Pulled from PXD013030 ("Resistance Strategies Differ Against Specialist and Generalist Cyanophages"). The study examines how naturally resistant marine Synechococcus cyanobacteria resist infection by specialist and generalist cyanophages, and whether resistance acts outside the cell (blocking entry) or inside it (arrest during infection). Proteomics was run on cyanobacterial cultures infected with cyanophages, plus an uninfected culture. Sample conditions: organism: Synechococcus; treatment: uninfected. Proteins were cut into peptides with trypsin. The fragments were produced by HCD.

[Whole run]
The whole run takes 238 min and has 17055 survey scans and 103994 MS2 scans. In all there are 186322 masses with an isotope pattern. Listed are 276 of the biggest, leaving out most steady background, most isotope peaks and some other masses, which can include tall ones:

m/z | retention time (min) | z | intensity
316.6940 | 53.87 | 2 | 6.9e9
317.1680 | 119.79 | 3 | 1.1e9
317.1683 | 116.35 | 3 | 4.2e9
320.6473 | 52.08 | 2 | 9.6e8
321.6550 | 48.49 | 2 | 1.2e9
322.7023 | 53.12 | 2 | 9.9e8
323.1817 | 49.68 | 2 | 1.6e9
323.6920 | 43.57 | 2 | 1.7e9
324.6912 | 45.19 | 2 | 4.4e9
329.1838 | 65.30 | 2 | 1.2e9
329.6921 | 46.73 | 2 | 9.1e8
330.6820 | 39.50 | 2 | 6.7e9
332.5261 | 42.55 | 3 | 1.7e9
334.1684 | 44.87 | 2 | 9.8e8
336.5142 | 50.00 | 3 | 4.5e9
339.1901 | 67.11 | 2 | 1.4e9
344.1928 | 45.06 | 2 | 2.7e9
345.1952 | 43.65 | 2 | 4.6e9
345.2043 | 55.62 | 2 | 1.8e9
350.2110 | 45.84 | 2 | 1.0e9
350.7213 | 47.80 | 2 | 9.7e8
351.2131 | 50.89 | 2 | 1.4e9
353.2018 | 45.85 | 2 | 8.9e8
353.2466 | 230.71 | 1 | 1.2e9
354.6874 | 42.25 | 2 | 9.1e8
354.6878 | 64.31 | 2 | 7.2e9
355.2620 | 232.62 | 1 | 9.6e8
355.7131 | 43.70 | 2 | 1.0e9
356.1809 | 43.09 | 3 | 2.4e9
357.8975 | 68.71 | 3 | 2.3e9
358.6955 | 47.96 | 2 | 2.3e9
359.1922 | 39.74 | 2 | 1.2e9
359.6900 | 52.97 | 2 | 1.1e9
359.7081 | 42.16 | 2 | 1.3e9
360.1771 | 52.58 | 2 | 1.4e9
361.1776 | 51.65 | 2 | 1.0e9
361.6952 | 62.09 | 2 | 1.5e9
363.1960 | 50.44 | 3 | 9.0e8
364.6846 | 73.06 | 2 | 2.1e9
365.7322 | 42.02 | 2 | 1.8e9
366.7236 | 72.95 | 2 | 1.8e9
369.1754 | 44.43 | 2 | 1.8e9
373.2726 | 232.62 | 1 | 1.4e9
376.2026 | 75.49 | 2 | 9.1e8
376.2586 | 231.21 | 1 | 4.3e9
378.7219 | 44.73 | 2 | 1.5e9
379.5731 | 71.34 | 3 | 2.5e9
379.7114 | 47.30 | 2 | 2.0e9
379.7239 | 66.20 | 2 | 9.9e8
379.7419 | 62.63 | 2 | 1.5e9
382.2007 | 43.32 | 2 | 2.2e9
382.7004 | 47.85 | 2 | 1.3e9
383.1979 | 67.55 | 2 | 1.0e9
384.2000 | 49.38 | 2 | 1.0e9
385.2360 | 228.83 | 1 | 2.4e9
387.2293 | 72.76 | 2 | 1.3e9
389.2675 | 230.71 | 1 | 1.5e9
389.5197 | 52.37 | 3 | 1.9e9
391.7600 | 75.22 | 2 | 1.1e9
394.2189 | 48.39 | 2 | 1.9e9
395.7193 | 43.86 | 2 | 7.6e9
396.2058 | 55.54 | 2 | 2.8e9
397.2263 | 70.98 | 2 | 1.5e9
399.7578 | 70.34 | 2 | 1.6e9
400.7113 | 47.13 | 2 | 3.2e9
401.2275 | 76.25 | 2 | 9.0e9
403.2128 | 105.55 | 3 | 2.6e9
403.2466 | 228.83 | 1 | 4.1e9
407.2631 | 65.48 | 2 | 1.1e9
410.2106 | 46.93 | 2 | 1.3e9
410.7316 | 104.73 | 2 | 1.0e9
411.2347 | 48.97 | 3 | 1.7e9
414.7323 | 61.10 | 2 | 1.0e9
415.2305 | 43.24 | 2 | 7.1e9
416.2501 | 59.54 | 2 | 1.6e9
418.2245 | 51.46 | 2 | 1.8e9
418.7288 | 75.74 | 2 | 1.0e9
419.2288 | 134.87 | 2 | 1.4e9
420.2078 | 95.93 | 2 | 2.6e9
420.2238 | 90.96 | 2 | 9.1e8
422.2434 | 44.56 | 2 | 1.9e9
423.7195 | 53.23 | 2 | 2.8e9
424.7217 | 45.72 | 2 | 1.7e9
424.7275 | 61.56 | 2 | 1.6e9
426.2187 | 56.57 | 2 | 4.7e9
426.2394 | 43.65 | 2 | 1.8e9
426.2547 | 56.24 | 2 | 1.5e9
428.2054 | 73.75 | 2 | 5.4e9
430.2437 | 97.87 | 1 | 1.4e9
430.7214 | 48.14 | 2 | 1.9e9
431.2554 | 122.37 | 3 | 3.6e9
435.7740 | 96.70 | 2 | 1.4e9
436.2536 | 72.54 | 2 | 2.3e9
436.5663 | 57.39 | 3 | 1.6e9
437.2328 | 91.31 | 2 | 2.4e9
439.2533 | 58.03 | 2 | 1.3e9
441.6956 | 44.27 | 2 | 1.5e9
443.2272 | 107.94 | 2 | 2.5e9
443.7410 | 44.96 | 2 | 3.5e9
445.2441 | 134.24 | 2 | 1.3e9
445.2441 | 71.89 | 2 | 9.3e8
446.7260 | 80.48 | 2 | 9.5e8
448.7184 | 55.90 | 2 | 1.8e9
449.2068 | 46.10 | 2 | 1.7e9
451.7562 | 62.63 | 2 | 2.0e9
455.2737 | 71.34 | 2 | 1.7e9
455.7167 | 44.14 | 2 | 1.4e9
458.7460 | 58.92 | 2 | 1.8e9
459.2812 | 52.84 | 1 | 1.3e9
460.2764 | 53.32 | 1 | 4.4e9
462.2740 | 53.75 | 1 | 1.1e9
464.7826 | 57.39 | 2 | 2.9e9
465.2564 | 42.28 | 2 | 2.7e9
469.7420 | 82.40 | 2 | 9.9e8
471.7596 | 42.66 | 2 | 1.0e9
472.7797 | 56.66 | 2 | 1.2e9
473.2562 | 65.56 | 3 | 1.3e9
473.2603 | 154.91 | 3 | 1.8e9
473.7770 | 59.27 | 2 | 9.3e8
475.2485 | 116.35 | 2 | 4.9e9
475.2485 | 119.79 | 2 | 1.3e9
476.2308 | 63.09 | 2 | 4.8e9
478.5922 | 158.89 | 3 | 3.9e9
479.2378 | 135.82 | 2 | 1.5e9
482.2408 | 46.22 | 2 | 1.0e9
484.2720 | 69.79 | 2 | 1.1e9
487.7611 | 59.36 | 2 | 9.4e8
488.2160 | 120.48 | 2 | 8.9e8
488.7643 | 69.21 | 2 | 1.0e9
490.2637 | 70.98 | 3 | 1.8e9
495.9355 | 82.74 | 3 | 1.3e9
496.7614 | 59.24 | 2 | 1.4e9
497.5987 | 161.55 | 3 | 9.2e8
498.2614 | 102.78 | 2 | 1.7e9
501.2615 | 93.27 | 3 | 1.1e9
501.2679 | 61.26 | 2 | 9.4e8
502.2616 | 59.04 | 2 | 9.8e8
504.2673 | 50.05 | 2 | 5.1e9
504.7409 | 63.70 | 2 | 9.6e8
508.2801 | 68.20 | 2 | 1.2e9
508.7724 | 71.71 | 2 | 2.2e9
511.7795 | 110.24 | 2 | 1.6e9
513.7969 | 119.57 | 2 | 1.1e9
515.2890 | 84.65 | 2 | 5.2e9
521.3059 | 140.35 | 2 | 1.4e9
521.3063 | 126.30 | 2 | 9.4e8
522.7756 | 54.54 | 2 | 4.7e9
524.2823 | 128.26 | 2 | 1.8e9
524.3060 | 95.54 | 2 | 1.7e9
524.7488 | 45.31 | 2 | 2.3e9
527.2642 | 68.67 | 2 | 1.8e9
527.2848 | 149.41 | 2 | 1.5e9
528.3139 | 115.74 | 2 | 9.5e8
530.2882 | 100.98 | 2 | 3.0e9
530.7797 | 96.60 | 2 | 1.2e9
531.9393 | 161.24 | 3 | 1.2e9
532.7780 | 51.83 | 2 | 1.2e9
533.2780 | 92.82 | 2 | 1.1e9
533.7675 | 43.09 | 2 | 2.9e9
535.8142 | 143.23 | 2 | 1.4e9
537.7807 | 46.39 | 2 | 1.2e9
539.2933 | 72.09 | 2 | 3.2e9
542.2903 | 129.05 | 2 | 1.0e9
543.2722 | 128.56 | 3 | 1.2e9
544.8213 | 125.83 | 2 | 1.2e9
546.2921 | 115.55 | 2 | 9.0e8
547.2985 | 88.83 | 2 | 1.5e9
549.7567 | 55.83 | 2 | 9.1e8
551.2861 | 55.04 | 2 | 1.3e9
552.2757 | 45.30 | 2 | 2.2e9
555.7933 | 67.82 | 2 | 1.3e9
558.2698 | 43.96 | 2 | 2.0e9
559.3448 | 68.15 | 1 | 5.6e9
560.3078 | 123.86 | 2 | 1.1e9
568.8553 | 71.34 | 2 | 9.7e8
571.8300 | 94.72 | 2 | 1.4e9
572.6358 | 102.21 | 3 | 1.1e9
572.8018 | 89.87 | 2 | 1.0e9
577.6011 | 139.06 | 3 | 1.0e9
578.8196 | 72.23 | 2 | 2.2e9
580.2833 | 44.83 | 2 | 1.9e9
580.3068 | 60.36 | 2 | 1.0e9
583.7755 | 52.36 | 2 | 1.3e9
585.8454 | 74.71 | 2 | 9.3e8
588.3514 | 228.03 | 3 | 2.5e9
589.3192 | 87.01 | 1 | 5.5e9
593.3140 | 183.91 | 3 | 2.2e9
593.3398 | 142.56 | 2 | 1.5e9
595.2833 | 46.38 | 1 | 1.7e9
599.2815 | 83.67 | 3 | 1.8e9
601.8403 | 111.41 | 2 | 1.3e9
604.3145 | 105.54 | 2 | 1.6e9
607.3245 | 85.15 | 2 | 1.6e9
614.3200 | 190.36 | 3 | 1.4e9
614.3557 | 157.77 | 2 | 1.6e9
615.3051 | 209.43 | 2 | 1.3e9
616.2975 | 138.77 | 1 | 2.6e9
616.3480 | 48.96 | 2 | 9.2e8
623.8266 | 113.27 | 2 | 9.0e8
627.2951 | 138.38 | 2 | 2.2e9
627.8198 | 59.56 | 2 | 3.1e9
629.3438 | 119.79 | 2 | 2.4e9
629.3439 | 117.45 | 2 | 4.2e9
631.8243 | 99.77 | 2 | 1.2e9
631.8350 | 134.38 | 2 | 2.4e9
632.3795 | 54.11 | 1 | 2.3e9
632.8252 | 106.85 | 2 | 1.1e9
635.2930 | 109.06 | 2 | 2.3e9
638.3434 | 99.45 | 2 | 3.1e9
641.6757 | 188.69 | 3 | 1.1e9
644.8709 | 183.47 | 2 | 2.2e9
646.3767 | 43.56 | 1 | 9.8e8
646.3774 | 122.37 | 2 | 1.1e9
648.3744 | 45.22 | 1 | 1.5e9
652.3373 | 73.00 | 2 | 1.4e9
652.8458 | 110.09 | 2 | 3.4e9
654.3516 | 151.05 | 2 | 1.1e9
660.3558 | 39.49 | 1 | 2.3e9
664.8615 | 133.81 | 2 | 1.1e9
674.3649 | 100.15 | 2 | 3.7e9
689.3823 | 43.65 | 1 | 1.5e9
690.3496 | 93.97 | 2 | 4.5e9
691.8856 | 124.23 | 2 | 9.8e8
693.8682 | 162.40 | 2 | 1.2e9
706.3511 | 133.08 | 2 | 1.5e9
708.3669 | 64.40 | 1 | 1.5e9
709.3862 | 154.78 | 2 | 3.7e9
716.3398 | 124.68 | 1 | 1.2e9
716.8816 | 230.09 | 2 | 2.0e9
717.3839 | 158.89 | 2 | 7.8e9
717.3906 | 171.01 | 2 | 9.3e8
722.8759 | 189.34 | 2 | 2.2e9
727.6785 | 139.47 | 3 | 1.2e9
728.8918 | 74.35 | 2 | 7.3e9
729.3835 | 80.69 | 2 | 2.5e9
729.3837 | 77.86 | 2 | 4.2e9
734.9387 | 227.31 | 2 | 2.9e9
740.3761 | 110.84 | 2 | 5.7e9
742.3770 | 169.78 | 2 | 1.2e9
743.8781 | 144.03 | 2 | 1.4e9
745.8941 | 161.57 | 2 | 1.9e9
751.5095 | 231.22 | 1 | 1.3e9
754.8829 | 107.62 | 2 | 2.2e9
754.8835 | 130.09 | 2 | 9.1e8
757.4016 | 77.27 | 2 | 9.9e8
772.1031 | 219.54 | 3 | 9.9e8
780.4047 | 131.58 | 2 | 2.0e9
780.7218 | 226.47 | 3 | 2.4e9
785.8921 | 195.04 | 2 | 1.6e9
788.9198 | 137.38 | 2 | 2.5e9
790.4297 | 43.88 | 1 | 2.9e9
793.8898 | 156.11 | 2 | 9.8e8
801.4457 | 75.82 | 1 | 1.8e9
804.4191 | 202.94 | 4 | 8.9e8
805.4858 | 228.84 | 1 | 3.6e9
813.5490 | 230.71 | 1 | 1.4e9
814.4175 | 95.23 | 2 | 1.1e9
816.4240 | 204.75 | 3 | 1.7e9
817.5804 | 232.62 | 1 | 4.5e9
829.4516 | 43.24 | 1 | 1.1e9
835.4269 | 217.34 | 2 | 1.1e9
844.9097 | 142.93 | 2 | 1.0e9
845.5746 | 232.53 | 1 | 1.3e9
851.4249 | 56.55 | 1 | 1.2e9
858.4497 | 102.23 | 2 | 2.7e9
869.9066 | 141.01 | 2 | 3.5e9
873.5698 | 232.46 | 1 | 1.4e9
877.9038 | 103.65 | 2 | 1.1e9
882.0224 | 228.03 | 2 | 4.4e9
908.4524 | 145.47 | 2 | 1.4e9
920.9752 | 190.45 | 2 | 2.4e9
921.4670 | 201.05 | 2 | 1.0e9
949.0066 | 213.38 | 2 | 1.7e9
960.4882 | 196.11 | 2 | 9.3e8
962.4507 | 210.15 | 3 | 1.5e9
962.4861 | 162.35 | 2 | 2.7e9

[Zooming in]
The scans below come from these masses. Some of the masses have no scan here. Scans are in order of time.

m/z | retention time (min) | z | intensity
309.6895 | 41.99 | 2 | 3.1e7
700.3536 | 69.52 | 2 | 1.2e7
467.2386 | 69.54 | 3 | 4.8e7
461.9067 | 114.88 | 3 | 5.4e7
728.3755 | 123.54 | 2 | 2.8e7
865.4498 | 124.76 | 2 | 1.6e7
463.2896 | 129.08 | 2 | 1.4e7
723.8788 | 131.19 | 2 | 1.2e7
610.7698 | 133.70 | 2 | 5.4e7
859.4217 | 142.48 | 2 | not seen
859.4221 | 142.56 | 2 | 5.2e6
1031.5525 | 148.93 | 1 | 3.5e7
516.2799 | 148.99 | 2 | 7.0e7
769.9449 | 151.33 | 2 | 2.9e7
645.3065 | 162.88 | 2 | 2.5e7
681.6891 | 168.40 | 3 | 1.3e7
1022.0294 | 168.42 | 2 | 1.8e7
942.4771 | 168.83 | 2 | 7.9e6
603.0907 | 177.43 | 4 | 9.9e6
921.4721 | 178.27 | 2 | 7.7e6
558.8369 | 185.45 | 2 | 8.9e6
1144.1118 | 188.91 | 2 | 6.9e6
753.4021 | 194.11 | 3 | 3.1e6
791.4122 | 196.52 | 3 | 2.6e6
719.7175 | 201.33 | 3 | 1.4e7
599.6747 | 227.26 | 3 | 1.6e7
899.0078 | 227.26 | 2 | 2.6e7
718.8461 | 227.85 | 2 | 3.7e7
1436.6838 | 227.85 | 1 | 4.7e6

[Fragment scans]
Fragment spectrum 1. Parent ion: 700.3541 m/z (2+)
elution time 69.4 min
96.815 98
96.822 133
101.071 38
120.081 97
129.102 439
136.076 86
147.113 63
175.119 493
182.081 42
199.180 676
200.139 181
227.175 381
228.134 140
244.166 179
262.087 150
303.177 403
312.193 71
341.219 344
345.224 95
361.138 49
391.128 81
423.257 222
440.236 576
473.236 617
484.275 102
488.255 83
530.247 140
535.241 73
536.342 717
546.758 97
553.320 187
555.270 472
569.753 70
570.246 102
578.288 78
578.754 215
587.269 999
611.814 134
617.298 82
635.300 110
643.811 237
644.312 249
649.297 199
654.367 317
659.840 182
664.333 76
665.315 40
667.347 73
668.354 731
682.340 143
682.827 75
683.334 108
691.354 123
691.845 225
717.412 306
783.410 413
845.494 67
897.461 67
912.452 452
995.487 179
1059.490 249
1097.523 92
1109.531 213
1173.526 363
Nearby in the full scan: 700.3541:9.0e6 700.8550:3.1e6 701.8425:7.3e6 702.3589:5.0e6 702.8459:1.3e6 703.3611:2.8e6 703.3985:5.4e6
Match: LLNM(ox)EETLHQR
P(correct): 0.99
What each peak is: y1 (175.119), y2 (303.177), y3 (440.236), y4 (553.320), y5 (654.367), y6 (783.410), y7 (912.452), y8 (1059.490), y8(2+) (530.247), y9 (1173.526), y9(2+) (587.269), y10(2+) (643.811), b2 (227.175), b3 (341.219), b4 (488.255), b5 (617.298), b9 (1097.523), y8-CH4SO (995.487), y9-CH4SO (1109.531), y9-CH4SO(2+) (555.270), y9-NH3(2+) (578.754), y10-CH4SO(2+) (611.814), y10-NH3(2+) (635.300), b6-CH4SO (682.340), a2 (199.180), precursor-CH4SO(2+) (668.354), precursor-H2O(2+) (691.354), precursor-NH3(2+) (691.845), int. LN-CO (200.139), int. LN (228.134), int. NM(ox) (262.087), int. NM(ox)E (391.128), immonium Q (101.071), y10(2+) iso1 (644.312)

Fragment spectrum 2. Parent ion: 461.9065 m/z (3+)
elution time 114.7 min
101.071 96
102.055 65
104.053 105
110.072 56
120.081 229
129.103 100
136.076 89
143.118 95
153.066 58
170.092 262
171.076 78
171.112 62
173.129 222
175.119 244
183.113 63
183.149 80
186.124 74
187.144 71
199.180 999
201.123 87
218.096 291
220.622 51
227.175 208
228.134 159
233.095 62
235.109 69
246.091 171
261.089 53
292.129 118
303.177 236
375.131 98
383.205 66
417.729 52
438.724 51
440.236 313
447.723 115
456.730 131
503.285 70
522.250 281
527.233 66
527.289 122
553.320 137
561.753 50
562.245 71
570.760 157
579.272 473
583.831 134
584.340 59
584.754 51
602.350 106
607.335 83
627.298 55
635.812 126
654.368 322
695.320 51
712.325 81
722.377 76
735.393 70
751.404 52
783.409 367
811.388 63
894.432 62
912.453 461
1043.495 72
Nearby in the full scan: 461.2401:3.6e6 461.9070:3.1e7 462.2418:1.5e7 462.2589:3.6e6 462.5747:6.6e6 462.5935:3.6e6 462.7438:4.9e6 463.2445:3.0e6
Relative to scan 1, this peptide measures about 16.00 Da lighter. Shared peaks include scan 1's b2, y1, y2, y3, y4, y5, y6 and y7. Shifted by that mass, divided by the ion's charge: scan 1's y8 to 1043.495, y8(2+) to 522.250, y9(2+) to 579.272, y10(2+) to 635.812.
Match: LLNMEETLHQR
P(correct): 0.99
What each peak is: y1 (175.119), y2 (303.177), y3 (440.236), y3(2+) (220.622), y4 (553.320), y5 (654.368), y6 (783.409), y7 (912.453), y7(2+) (456.730), y8 (1043.495), y8(2+) (522.250), y9(2+) (579.272), y10(2+) (635.812), b2 (227.175), y6-H2O(2+) (383.205), y7-H2O(2+) (447.723), y9-NH3(2+) (570.760), y10-NH3(2+) (627.298), a2 (199.180), int. NM-CO (218.096), int. LN (228.134), int. ME-CO (233.095), int. NM (246.091), int. ME (261.089), int. NME (375.131), immonium Q (101.071), immonium E (102.055), immonium M (104.053), immonium H (110.072)

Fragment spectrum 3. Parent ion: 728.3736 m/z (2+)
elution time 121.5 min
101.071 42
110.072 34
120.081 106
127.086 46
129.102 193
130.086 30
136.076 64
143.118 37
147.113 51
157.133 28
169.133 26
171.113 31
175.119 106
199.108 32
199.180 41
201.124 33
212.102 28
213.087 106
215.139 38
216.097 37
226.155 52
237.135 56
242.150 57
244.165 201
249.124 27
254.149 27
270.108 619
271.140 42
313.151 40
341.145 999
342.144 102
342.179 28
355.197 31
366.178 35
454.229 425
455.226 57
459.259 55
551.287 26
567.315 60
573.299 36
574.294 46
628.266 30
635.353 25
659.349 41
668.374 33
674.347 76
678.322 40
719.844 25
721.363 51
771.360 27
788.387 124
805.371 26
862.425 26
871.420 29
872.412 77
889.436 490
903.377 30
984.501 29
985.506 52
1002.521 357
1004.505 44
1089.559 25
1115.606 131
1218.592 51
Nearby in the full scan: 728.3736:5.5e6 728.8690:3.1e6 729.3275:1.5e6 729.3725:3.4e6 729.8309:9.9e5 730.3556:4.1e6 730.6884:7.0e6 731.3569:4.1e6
Match: not identified

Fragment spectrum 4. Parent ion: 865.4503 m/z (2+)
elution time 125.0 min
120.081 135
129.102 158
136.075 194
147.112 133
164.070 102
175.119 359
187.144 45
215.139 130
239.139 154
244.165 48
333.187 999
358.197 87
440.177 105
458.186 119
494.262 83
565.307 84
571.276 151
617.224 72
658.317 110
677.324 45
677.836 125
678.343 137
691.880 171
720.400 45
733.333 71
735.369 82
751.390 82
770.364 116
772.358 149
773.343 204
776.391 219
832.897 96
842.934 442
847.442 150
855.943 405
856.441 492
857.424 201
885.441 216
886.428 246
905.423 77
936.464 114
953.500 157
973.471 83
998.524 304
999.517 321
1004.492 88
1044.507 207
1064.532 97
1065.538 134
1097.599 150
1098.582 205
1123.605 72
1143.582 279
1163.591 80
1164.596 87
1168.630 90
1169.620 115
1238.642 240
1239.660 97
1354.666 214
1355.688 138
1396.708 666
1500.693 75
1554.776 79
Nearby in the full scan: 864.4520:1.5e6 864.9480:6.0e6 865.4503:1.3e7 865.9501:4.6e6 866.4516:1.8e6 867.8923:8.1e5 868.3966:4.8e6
Match: VQSHLVETVGGMETIK picked at isotope +2
P(correct): 0.55
What each peak is: y1 (147.112), y6 (678.343), y7 (735.369), y10 (1064.532), y11 (1163.591), b5 (565.307), y1-H2O (129.102), y13-NH3 (1396.708), b7-NH3 (776.391), precursor-NH3(2+) (855.943), precursor-NH3(2+) iso1 (856.441), y10 iso1 (1065.538), y11 iso1 (1164.596)

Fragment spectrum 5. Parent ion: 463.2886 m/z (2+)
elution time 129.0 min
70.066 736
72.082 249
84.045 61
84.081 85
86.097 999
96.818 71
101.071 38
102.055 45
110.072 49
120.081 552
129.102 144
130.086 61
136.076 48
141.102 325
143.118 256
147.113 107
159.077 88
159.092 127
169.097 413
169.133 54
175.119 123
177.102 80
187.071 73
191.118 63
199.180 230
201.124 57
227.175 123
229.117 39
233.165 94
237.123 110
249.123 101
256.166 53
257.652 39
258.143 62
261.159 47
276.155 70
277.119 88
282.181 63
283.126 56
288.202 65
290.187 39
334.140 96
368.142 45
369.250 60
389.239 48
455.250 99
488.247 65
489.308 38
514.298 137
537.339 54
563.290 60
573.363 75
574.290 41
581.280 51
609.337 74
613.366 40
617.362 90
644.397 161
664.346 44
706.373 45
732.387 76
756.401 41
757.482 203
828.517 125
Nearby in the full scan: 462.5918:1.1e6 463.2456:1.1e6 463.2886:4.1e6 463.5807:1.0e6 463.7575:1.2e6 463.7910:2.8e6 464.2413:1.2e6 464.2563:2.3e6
Match: PAIAALIEK
P(correct): 0.99
What each peak is: y1 (147.113), y2 (276.155), y3 (389.239), y5 (573.363), y6 (644.397), y7 (757.482), y8 (828.517), b2 (169.097), b3 (282.181), b6 (537.339), y1-H2O (129.102), y1-NH3 (130.086), y2-H2O (258.143), a2 (141.102), int. LI-CO (199.180), int. LI (227.175), int. AIA (256.166), int. IAAL (369.250), immonium P (70.066), immonium E-H2O (84.045), immonium K-NH3 (84.081), immonium L/I (86.097), immonium E (102.055)

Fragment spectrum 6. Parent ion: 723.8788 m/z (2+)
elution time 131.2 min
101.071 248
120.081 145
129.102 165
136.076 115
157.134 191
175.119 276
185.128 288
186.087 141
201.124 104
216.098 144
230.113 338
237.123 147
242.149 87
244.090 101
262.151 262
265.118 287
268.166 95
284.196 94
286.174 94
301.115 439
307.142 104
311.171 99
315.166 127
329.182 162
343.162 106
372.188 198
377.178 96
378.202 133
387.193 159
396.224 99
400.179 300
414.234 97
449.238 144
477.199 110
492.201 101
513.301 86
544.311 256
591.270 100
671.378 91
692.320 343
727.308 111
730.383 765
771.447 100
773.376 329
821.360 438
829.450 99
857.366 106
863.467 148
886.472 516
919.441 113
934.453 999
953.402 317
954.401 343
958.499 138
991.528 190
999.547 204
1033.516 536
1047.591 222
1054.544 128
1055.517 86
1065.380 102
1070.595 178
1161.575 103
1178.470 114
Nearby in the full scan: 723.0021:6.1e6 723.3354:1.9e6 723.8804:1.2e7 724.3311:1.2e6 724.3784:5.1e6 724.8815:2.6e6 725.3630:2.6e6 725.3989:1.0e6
Match: LATQVLETVDDSR
P(correct): 0.99
What each peak is: y1 (175.119), y2 (262.151), y3 (377.178), y4 (492.201), y5 (591.270), y6 (692.320), y7 (821.360), y8 (934.453), y9 (1033.516), y10 (1161.575), b2 (185.128), b3 (286.174), b4 (414.234), b5 (513.301), b3-H2O (268.166), b4-H2O (396.224), a2 (157.134), int. TQV-H2O (311.171), int. TQV (329.182), immonium Q (101.071)

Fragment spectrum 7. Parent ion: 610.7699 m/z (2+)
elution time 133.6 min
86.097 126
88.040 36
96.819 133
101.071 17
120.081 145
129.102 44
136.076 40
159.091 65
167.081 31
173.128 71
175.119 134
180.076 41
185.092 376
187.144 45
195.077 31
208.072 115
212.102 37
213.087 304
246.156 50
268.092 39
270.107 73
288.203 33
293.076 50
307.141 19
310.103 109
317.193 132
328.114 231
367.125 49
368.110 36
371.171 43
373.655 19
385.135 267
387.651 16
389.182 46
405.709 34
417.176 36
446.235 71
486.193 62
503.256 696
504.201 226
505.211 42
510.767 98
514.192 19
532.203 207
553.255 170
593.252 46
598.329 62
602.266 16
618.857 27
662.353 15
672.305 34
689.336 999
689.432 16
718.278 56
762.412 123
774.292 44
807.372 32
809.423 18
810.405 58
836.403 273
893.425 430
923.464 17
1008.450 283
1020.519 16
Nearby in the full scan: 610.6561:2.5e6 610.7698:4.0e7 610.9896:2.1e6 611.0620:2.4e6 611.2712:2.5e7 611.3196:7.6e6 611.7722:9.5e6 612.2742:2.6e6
Match: DPDGFWGEAAR
P(correct): 0.99
What each peak is: y1 (175.119), y2 (246.156), y3 (317.193), y4 (446.235), y5 (503.256), y6 (689.336), y7 (836.403), y8 (893.425), y9 (1008.450), y10(2+) (553.255), b2 (213.087), b3 (328.114), b4 (385.135), b5 (532.203), b6 (718.278), y6-NH3 (672.305), b2-H2O (195.077), b3-H2O (310.103), b4-H2O (367.125), b5-H2O (514.192), a1 (88.040), a2 (185.092), int. PDG (270.107), int. PDGF (417.176), immonium F (120.081), immonium W (159.091)
Another precursor seems to contribute: SIPNFTVM(ox)APK [z=2] - y6 (662.353), y7 (809.423), y8 (923.464), y9 (1020.519)

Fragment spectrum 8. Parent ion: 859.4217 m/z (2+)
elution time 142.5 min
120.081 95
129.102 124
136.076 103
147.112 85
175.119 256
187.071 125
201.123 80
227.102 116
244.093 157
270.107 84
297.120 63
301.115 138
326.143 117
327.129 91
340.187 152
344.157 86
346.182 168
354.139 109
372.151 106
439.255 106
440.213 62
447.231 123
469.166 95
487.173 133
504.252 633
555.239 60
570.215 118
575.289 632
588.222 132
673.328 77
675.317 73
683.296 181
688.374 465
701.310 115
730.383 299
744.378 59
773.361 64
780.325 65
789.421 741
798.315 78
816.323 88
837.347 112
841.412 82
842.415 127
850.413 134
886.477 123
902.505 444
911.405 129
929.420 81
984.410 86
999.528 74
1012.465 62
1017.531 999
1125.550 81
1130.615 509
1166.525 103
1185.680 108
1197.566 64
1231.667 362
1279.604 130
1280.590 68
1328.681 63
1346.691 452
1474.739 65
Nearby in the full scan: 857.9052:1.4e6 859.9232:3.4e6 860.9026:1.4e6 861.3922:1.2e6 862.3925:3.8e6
Match: GGEGADTLDLTLAGTGNR
P(correct): 0.99
What each peak is: y1 (175.119), y3 (346.182), y4 (447.231), y5 (504.252), y6 (575.289), y7 (688.374), y8 (789.421), y9 (902.505), y10 (1017.531), y11 (1130.615), y12 (1231.667), y13 (1346.691), y15 (1474.739), b3 (244.093), b4 (301.115), b5 (372.151), b6 (487.173), b7 (588.222), b8 (701.310), b10 (929.420), y10-H2O (999.528), y13-H2O (1328.681), b5-H2O (354.139), b6-H2O (469.166), b7-H2O (570.215), b8-H2O (683.296), b10-H2O (911.405), b11-H2O (1012.465), b12-H2O (1125.550), a5 (344.157), precursor-H2O(2+) (850.413), int. GE (187.071)

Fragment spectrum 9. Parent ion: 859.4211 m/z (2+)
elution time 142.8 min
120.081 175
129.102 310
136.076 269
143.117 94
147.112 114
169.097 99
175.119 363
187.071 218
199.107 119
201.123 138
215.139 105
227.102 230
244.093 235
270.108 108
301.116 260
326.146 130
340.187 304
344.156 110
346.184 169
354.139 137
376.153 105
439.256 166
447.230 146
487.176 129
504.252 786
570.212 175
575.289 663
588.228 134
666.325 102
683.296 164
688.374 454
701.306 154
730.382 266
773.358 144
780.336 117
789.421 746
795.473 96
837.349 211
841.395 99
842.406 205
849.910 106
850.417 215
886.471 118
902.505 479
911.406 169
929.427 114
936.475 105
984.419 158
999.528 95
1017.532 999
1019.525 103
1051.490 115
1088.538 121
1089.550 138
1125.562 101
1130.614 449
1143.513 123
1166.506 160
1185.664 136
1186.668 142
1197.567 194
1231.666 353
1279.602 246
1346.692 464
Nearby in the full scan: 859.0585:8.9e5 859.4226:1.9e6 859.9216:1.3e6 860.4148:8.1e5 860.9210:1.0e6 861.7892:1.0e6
Same precursor as scan 8 and at about the same time. Recurring here: scan 8's y6, y7, y8, y9, y10, y11, y12 and y13.
Match: GGEGADTLDLTLAGTGNR
P(correct): 0.99
What each peak is: y1 (175.119), y3 (346.184), y4 (447.230), y5 (504.252), y6 (575.289), y7 (688.374), y8 (789.421), y9 (902.505), y10 (1017.532), y11 (1130.614), y12 (1231.666), y13 (1346.692), b3 (244.093), b4 (301.116), b6 (487.176), b7 (588.228), b8 (701.306), b10 (929.427), y10-H2O (999.528), b5-H2O (354.139), b7-H2O (570.212), b8-H2O (683.296), b10-H2O (911.406), precursor-H2O(2+) (850.417), int. GE (187.071), int. TL (215.139)

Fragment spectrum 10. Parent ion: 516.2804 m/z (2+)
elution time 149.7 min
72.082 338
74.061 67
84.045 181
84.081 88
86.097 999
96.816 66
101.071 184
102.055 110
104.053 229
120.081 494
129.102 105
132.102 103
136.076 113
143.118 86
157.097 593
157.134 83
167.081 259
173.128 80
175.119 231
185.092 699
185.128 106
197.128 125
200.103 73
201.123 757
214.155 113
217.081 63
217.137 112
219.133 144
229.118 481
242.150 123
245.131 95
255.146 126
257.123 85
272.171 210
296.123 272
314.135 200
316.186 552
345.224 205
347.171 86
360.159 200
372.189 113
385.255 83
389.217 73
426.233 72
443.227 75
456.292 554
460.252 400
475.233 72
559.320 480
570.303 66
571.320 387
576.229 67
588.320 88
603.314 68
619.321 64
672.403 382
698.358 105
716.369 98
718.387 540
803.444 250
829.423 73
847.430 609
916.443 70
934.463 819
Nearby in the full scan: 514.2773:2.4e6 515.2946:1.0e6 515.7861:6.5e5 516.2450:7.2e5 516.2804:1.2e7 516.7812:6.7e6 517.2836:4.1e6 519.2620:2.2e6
Match: DLMLVN(deam)GLR
P(correct): 0.99
What each peak is: y1 (175.119), y3 (345.224), y4 (460.252), y5 (559.320), y6 (672.403), y7 (803.444), b2 (229.118), b3 (360.159), y4-NH3 (443.227), a2 (201.123), immonium V (72.082), immonium L/I (86.097), immonium M (104.053)

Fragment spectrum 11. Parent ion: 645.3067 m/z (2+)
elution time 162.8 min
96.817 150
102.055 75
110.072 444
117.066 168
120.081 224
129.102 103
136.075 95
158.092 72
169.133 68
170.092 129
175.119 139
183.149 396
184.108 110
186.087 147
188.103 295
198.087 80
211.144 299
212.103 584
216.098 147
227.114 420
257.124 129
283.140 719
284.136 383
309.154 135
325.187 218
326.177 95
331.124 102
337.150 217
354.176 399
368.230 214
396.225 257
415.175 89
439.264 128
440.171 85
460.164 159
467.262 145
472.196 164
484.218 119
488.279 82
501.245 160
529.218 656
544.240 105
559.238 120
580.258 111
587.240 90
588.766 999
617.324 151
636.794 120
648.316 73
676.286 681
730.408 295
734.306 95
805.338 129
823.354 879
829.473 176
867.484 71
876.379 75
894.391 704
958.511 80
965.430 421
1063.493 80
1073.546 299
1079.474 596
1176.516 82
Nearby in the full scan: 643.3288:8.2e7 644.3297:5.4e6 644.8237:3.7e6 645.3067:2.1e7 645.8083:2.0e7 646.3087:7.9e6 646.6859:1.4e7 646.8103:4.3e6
Match: LPNAAFFGGMGHA
P(correct): 0.99
What each peak is: y2 (227.114), y3 (284.136), y4 (415.175), y5 (472.196), y6 (529.218), y7 (676.286), y8 (823.354), y9 (894.391), y10 (965.430), y11 (1079.474), y12 (1176.516), y12(2+) (588.766), b2 (211.144), b3 (325.187), b4 (396.225), b5 (467.262), b11 (1063.493), y12-NH3(2+) (580.258), a2 (183.149), a4 (368.230), a5 (439.264), precursor-NH3(2+) (636.794), int. NA-CO (158.092), int. PN-CO (184.108), int. NA (186.087), int. PN (212.103), int. NAA (257.124), int. PNA (283.140), int. PNAA (354.176), int. PNAAF (501.245), int. PNAAFF (648.316), immonium H (110.072), immonium F (120.081)

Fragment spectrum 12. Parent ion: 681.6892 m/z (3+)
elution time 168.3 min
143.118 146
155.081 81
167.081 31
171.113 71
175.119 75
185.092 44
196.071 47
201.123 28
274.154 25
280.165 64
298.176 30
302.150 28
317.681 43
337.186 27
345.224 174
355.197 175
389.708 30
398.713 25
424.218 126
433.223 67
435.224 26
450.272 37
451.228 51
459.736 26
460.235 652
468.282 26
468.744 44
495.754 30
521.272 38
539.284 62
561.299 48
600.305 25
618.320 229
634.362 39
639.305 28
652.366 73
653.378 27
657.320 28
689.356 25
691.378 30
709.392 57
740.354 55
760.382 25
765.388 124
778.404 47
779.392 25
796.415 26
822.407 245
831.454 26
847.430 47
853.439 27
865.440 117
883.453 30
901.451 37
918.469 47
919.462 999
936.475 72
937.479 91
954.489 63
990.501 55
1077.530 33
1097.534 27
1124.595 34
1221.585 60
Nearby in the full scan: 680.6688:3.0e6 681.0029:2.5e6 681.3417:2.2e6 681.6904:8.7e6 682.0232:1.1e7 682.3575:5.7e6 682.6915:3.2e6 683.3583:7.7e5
Match: AVPSIGPSLGSSAPGFGTDGIR
P(correct): 0.99
What each peak is: y1 (175.119), y3 (345.224), y5 (561.299), y6 (618.320), y7 (765.388), y8 (822.407), y9 (919.462), y9(2+) (460.235), y10 (990.501), y10(2+) (495.754), y11 (1077.530), y13 (1221.585), b2 (171.113), b4 (355.197), b5 (468.282), b8 (709.392), b13 (1124.595), y6-H2O (600.305), y9-H2O (901.451), y9-H2O(2+) (451.228), y17-H2O(2+) (779.392), b4-H2O (337.186), b5-H2O (450.272), b8-H2O (691.378), a2 (143.118), int. GP (155.081), int. PS-H2O (167.081), int. PS (185.092), int. SI (201.123), int. PSI-H2O (280.165), int. PSI (298.176), int. PGF (302.150), int. PSIGPS (539.284)

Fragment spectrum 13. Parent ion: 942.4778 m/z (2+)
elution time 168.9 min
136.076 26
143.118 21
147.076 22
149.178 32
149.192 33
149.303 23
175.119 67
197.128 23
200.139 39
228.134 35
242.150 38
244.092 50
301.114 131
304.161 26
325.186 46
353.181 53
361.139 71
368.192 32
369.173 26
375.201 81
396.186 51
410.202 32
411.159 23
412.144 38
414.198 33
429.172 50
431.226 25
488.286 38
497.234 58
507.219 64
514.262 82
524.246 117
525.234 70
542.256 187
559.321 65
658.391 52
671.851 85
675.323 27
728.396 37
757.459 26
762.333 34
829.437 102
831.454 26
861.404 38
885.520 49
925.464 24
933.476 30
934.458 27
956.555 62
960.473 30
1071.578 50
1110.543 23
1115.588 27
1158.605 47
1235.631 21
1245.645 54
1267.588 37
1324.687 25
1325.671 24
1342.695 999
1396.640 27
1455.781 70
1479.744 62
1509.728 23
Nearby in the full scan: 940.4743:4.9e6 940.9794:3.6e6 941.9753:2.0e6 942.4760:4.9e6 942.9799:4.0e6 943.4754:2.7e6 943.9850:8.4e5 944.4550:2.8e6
Match: GAGDQLPSSDAGAVVALAER
P(correct): 0.99
What each peak is: y1 (175.119), y2 (304.161), y3 (375.201), y4 (488.286), y5 (559.321), y6 (658.391), y7 (757.459), y9 (885.520), y10 (956.555), y11 (1071.578), y12 (1158.605), y13 (1245.645), y14 (1342.695), y14(2+) (671.851), y15 (1455.781), y15(2+) (728.396), b4 (301.114), b5 (429.172), b6 (542.256), y14-H2O (1324.687), y14-NH3 (1325.671), b5-H2O (411.159), b5-NH3 (412.144), b6-H2O (524.246), b6-NH3 (525.234), a6 (514.262), precursor-H2O(2+) (933.476), int. GAV (228.134), int. QL (242.150), int. DQ (244.092), int. GDQL (414.198)

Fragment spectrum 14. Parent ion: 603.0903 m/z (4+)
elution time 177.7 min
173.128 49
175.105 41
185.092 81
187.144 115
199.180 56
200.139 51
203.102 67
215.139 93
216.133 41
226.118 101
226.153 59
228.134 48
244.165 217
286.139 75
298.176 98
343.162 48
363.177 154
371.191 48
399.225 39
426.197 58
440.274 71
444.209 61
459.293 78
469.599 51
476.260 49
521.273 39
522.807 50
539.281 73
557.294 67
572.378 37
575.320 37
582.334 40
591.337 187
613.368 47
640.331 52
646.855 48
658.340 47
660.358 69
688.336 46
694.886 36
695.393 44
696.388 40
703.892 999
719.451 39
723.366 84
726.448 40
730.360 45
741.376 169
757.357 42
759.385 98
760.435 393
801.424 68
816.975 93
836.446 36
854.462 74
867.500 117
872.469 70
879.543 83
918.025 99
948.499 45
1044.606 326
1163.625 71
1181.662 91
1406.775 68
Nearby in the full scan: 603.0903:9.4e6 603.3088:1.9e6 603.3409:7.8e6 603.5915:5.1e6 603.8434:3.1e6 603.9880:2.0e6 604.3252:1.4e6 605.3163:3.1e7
Match: SATTTLTTILPQHPDIFISKPK
P(correct): 0.99
What each peak is: y2 (244.165), y4 (459.293), y5 (572.378), y6 (719.451), y9 (1044.606), y9(2+) (522.807), y10 (1181.662), y10(2+) (591.337), y12 (1406.775), y12(2+) (703.892), y12(3+) (469.599), y13(2+) (760.435), y14(2+) (816.975), y15(2+) (867.500), y16(2+) (918.025), y2-H2O (226.153), y10-H2O(2+) (582.334), y11-NH3(2+) (646.855), y12-H2O(2+) (694.886), b4-H2O (343.162), b5-H2O (444.209), b6-H2O (557.294), b7-H2O (658.340), b8-H2O (759.385), b9-H2O (872.469), int. TT-H2O (185.092), int. TL-CO (187.144), int. TT (203.102), int. TL (215.139), int. SK (216.133), int. PQ (226.118), int. PQH (363.177), int. LPQH (476.260), int. PQHPDI (688.336), y12-H2O(2+) iso1 (695.393)

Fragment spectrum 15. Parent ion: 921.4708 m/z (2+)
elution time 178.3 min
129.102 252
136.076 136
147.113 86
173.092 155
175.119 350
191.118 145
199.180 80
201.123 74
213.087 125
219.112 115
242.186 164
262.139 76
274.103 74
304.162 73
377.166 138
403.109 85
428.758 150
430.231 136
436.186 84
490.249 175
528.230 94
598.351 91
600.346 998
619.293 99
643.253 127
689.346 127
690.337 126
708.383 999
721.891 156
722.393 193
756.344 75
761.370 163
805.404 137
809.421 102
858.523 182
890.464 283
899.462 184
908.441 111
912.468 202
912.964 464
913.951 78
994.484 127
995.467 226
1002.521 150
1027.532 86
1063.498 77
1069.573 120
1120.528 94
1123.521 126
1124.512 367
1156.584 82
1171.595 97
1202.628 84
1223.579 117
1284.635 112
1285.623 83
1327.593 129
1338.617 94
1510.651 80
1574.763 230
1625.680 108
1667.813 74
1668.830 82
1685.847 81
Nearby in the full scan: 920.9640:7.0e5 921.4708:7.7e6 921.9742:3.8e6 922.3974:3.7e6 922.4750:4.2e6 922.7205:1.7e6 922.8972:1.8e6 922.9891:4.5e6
Match: no reliable match

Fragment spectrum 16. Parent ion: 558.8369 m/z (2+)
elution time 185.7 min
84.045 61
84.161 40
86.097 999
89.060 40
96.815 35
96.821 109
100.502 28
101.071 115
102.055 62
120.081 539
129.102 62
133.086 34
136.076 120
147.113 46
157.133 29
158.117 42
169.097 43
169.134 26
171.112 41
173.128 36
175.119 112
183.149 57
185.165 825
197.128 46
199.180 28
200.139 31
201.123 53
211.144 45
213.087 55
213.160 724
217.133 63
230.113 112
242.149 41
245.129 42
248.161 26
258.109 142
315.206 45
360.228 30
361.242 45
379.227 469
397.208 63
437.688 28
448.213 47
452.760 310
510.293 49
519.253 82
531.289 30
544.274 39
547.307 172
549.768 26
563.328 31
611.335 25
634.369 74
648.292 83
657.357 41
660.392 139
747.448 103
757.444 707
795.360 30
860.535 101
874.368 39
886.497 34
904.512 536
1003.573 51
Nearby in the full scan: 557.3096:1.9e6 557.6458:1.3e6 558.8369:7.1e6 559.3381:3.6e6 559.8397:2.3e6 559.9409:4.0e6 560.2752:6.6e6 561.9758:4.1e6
Match: IVFPLGELTK
P(correct): 0.99
What each peak is: y1 (147.113), y2 (248.161), y3 (361.242), y5 (547.307), y6 (660.392), y7 (757.444), y7(2+) (379.227), y8 (904.512), y8(2+) (452.760), y9 (1003.573), b2 (213.160), b3 (360.228), y1-H2O (129.102), y8-H2O (886.497), a2 (185.165), int. LG (171.112), int. PL-CO (183.149), int. PL (211.144), int. FP-CO (217.133), int. FP (245.129), int. PLGE (397.208), int. PLGEL (510.293), int. PLGELT (611.335), immonium E-H2O (84.045), immonium L/I (86.097), immonium E (102.055), immonium F (120.081)

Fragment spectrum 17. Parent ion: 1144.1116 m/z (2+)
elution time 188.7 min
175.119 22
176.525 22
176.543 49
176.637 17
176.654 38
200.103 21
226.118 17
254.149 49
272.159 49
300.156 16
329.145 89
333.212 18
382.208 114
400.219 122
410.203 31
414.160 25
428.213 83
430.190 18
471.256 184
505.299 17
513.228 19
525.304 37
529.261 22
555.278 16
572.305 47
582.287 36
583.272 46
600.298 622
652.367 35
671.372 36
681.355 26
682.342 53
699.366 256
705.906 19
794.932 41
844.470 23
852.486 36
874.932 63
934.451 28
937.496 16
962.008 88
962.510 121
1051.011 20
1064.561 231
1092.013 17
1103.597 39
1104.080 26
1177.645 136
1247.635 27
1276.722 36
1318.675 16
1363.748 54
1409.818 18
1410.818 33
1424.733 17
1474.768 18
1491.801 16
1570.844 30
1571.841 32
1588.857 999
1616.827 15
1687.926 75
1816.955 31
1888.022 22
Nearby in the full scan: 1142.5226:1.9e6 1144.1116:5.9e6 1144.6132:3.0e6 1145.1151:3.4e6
Match: (cam)-LTQAEVPQSVLPDTVFTASVK
P(correct): 0.65
What each peak is: y3 (333.212), y5 (505.299), y6 (652.367), y8 (852.486), y10 (1064.561), y11 (1177.645), y12 (1276.722), y13 (1363.748), y14 (1491.801), y15 (1588.857), y15(2+) (794.932), y16 (1687.926), y16(2+) (844.470), y17 (1816.955), y18 (1888.022), b2 (272.159), b3 (400.219), b4 (471.256), b5 (600.298), b6 (699.366), y14-NH3 (1474.768), y15-H2O (1570.844), y15-NH3 (1571.841), b2-H2O (254.149), b3-H2O (382.208), b5-H2O (582.287), b5-NH3 (583.272), b6-H2O (681.355), b6-NH3 (682.342), a5 (572.305), a6 (671.372), int. QA (200.103), int. PQ (226.118), int. AEV (300.156), int. QAE (329.145), int. QAEV (428.213), int. TQAE (430.190), int. PQSVL (525.304)

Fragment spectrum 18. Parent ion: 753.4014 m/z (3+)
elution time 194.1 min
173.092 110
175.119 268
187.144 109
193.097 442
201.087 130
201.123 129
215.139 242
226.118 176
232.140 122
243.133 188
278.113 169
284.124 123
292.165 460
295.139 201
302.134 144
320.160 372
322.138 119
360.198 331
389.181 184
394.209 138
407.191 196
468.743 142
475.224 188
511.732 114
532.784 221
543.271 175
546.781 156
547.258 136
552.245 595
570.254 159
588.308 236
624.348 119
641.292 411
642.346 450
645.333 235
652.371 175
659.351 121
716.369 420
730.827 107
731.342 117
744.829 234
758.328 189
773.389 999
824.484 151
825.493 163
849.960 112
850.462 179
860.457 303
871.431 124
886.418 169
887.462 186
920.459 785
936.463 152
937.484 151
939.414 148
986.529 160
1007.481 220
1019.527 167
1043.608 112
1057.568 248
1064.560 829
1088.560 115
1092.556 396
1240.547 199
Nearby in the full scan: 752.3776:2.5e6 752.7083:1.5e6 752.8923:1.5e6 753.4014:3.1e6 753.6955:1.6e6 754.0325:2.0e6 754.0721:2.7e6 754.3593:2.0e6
Match: LTQAEVPQSVLPDTVFTASVK(fo)
P(correct): 0.30
What each peak is: y10 (1092.556), y10(2+) (546.781), b2 (215.139), b5 (543.271), b6 (642.346), a2 (187.144)

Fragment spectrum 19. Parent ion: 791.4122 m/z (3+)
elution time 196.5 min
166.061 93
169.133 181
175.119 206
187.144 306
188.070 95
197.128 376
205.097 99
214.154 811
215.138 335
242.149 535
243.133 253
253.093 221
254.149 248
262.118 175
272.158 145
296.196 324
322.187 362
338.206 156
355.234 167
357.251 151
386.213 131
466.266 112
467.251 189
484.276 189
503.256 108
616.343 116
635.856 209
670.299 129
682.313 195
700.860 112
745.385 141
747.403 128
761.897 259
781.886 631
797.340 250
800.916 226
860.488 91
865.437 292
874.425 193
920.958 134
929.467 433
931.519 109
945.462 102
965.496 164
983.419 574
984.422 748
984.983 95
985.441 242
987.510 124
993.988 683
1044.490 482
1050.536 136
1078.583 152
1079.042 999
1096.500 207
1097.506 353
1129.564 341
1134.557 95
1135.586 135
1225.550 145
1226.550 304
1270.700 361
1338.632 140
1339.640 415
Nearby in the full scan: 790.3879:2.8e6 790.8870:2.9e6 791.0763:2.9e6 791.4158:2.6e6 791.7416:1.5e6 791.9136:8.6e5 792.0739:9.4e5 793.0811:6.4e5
Match: LTGLEQESLRQELEELQAER picked at isotope +1
P(correct): 0.99
What each peak is: y1 (175.119), y4 (503.256), y5 (616.343), y6 (745.385), y7 (874.425), y8 (987.510), y11(2+) (700.860), y13(2+) (800.916), y14(2+) (865.437), y15(2+) (929.467), y16(2+) (993.988), y17(2+) (1050.536), y18(2+) (1079.042), y19(2+) (1129.564), b2 (215.138), b3 (272.158), y15-NH3(2+) (920.958), y16-H2O(2+) (984.983), b2-H2O (197.128), b3-H2O (254.149), a2 (187.144)

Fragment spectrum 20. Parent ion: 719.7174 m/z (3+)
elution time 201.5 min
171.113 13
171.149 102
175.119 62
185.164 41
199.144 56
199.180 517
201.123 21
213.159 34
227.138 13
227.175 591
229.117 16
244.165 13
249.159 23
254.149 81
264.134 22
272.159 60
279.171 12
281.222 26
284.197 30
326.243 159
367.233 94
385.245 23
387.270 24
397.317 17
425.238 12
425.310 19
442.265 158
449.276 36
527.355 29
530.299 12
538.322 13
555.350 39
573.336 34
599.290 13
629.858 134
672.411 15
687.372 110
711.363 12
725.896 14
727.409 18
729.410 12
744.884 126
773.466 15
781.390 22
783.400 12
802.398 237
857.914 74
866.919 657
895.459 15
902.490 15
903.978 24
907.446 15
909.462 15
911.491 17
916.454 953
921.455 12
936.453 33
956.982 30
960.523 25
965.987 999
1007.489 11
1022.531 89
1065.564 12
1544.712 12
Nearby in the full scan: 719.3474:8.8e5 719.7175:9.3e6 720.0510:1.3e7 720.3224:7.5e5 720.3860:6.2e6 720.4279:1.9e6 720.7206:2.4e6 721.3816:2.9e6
Match: LLVVEDDDSIRETVGEVLR
P(correct): 0.99
What each peak is: y1 (175.119), y3 (387.270), y5 (573.336), y8 (902.490), y11(2+) (629.858), y12(2+) (687.372), y13(2+) (744.884), y14(2+) (802.398), y15(2+) (866.919), y16(2+) (916.454), y17(2+) (965.987), y18(2+) (1022.531), b2 (227.175), b3 (326.243), b4 (425.310), y15-H2O(2+) (857.914), y16-H2O(2+) (907.446), y17-H2O(2+) (956.982), a2 (199.180), a4 (397.317), int. VV-CO (171.149), int. LV-CO (185.164), int. VV (199.144), int. SI (201.123), int. LV (213.159), int. VE (229.117)

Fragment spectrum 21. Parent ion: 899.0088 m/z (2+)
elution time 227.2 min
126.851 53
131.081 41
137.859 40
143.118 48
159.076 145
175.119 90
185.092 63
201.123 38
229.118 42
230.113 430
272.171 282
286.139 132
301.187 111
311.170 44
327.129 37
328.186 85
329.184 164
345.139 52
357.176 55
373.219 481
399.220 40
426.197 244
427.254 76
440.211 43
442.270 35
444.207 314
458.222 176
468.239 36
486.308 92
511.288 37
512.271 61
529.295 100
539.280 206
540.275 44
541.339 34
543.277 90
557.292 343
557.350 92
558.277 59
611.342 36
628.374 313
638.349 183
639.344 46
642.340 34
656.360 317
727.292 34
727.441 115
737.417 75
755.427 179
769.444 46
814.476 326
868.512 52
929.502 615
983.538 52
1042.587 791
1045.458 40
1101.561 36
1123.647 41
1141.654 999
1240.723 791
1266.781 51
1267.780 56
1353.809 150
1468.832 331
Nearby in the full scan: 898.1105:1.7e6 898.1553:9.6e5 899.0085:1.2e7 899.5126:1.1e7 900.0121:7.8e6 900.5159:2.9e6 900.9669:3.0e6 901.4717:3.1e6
Match: SAAVDIVVIDSVAALTPR
P(correct): 0.99
What each peak is: y1 (175.119), y2 (272.171), y3 (373.219), y4 (486.308), y6 (628.374), y7 (727.441), y8 (814.476), y9 (929.502), y10 (1042.587), y11 (1141.654), y12 (1240.723), y13 (1353.809), y14 (1468.832), b2 (159.076), b3 (230.113), b4 (329.184), b5 (444.207), b6 (557.292), b7 (656.360), b8 (755.427), b9 (868.512), b10 (983.538), y11-H2O (1123.647), b4-H2O (311.170), b5-H2O (426.197), b6-H2O (539.280), b7-H2O (638.349), b8-H2O (737.417), a2 (131.081), a4 (301.187), a6 (529.295), int. DI-CO (201.123), int. DI (229.118), int. AVD (286.139), int. VDI (328.186), int. AAVD (357.176), int. AVDI (399.220), int. VDIV (427.254)

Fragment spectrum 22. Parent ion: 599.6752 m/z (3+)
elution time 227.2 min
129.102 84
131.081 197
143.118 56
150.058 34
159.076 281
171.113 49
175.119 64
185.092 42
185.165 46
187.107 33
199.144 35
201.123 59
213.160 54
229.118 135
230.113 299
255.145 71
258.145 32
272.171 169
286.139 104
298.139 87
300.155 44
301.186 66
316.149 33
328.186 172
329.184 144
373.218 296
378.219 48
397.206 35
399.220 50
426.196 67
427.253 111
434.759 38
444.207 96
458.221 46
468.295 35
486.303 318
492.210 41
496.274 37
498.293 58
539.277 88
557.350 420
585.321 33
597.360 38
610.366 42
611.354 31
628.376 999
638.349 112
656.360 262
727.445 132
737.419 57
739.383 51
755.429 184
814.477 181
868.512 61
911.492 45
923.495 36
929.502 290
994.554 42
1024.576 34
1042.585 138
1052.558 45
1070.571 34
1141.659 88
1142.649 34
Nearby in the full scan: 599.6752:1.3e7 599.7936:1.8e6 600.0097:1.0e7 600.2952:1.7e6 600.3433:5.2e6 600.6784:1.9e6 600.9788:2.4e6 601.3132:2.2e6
The same neutral mass as scan 21, in a different charge state and at about the same time. Shared peaks include that scan's y3, y4, y6, y7, y8, y9, y10 and y11.
Match: SAAVDIVVIDSVAALTPR
P(correct): 0.99
What each peak is: y1 (175.119), y2 (272.171), y3 (373.218), y4 (486.303), y6 (628.376), y7 (727.445), y8 (814.477), y9 (929.502), y10 (1042.585), y11 (1141.659), b2 (159.076), b3 (230.113), b4 (329.184), b5 (444.207), b7 (656.360), b8 (755.429), b9 (868.512), b11 (1070.571), y2-NH3 (255.145), y4-H2O (468.295), y6-H2O (610.366), y6-NH3 (611.354), y9-H2O (911.492), y10-H2O (1024.576), b5-H2O (426.196), b6-H2O (539.277), b7-H2O (638.349), b8-H2O (737.419), b11-H2O (1052.558), a2 (131.081), a4 (301.186), int. AV-CO (143.118), int. AV (171.113), int. IV-CO (185.165), int. SV (187.107), int. VV (199.144), int. DI-CO (201.123), int. IV (213.160), int. DI (229.118), int. SVA (258.145), int. AVD (286.139), int. IDS-H2O (298.139), int. IDS (316.149), int. VDI (328.186), int. VDIV (427.253)

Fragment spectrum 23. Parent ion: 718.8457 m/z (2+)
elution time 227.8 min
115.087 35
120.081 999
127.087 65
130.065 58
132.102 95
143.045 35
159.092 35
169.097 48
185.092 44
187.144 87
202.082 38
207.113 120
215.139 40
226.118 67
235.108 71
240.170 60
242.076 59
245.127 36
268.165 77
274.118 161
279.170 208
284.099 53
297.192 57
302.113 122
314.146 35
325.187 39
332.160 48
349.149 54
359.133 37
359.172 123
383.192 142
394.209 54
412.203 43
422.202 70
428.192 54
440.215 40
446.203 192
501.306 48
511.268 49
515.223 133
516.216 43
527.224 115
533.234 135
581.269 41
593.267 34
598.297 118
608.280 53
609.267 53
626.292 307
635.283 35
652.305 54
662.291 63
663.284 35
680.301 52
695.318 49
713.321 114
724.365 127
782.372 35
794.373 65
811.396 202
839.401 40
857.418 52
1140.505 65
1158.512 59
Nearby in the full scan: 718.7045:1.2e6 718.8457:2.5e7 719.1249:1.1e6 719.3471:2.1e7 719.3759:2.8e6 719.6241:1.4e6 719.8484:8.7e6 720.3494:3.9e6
Match: DWGPAVSPFNSFL
P(correct): 0.99
What each peak is: y1 (132.102), y2 (279.170), y6 (724.365), y7 (811.396), b2 (302.113), b3 (359.133), b5 (527.224), b6 (626.292), b7 (713.321), b11 (1158.512), y7-NH3 (794.373), b2-H2O (284.099), b6-H2O (608.280), b7-H2O (695.318), b11-H2O (1140.505), a2 (274.118), a6 (598.297), int. PA (169.097), int. SP (185.092), int. NS (202.082), int. SF-CO (207.113), int. GPA (226.118), int. SF (235.108), int. PF (245.127), int. PAV (268.165), int. GPAV (325.187), int. SPF (332.160), int. FNS (349.149), int. PFN (359.172), int. SPFN (446.203), int. PFNSF (593.267), immonium F (120.081), immonium W (159.092)

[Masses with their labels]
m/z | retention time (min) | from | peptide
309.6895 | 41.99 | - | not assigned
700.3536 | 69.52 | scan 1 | LLNM(ox)EETLHQR
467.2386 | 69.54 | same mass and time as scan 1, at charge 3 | LLNM(ox)EETLHQR
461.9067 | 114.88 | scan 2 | LLNMEETLHQR
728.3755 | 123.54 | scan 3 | not assigned
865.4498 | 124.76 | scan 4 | VQSHLVETVGGMETIK picked at isotope +2 (uncertain)
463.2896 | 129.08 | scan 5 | PAIAALIEK
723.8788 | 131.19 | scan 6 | LATQVLETVDDSR
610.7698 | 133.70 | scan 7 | DPDGFWGEAAR
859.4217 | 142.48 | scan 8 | GGEGADTLDLTLAGTGNR
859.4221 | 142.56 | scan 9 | GGEGADTLDLTLAGTGNR
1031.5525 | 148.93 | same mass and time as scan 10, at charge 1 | DLMLVN(deam)GLR
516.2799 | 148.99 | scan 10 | DLMLVN(deam)GLR
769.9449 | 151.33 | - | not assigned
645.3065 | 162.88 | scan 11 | LPNAAFFGGMGHA
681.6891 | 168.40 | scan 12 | AVPSIGPSLGSSAPGFGTDGIR
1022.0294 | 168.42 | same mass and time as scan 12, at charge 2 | AVPSIGPSLGSSAPGFGTDGIR
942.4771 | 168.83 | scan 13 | GAGDQLPSSDAGAVVALAER
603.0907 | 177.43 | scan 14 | SATTTLTTILPQHPDIFISKPK
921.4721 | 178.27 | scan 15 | not assigned
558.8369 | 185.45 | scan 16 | IVFPLGELTK
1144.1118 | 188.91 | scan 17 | (cam)-LTQAEVPQSVLPDTVFTASVK (uncertain)
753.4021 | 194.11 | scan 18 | LTQAEVPQSVLPDTVFTASVK(fo) (only a guess)
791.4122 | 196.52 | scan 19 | LTGLEQESLRQELEELQAER picked at isotope +1
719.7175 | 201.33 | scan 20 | LLVVEDDDSIRETVGEVLR
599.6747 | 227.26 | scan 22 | SAAVDIVVIDSVAALTPR
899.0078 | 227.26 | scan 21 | SAAVDIVVIDSVAALTPR
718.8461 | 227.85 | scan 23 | DWGPAVSPFNSFL
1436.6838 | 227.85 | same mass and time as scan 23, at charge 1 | DWGPAVSPFNSFL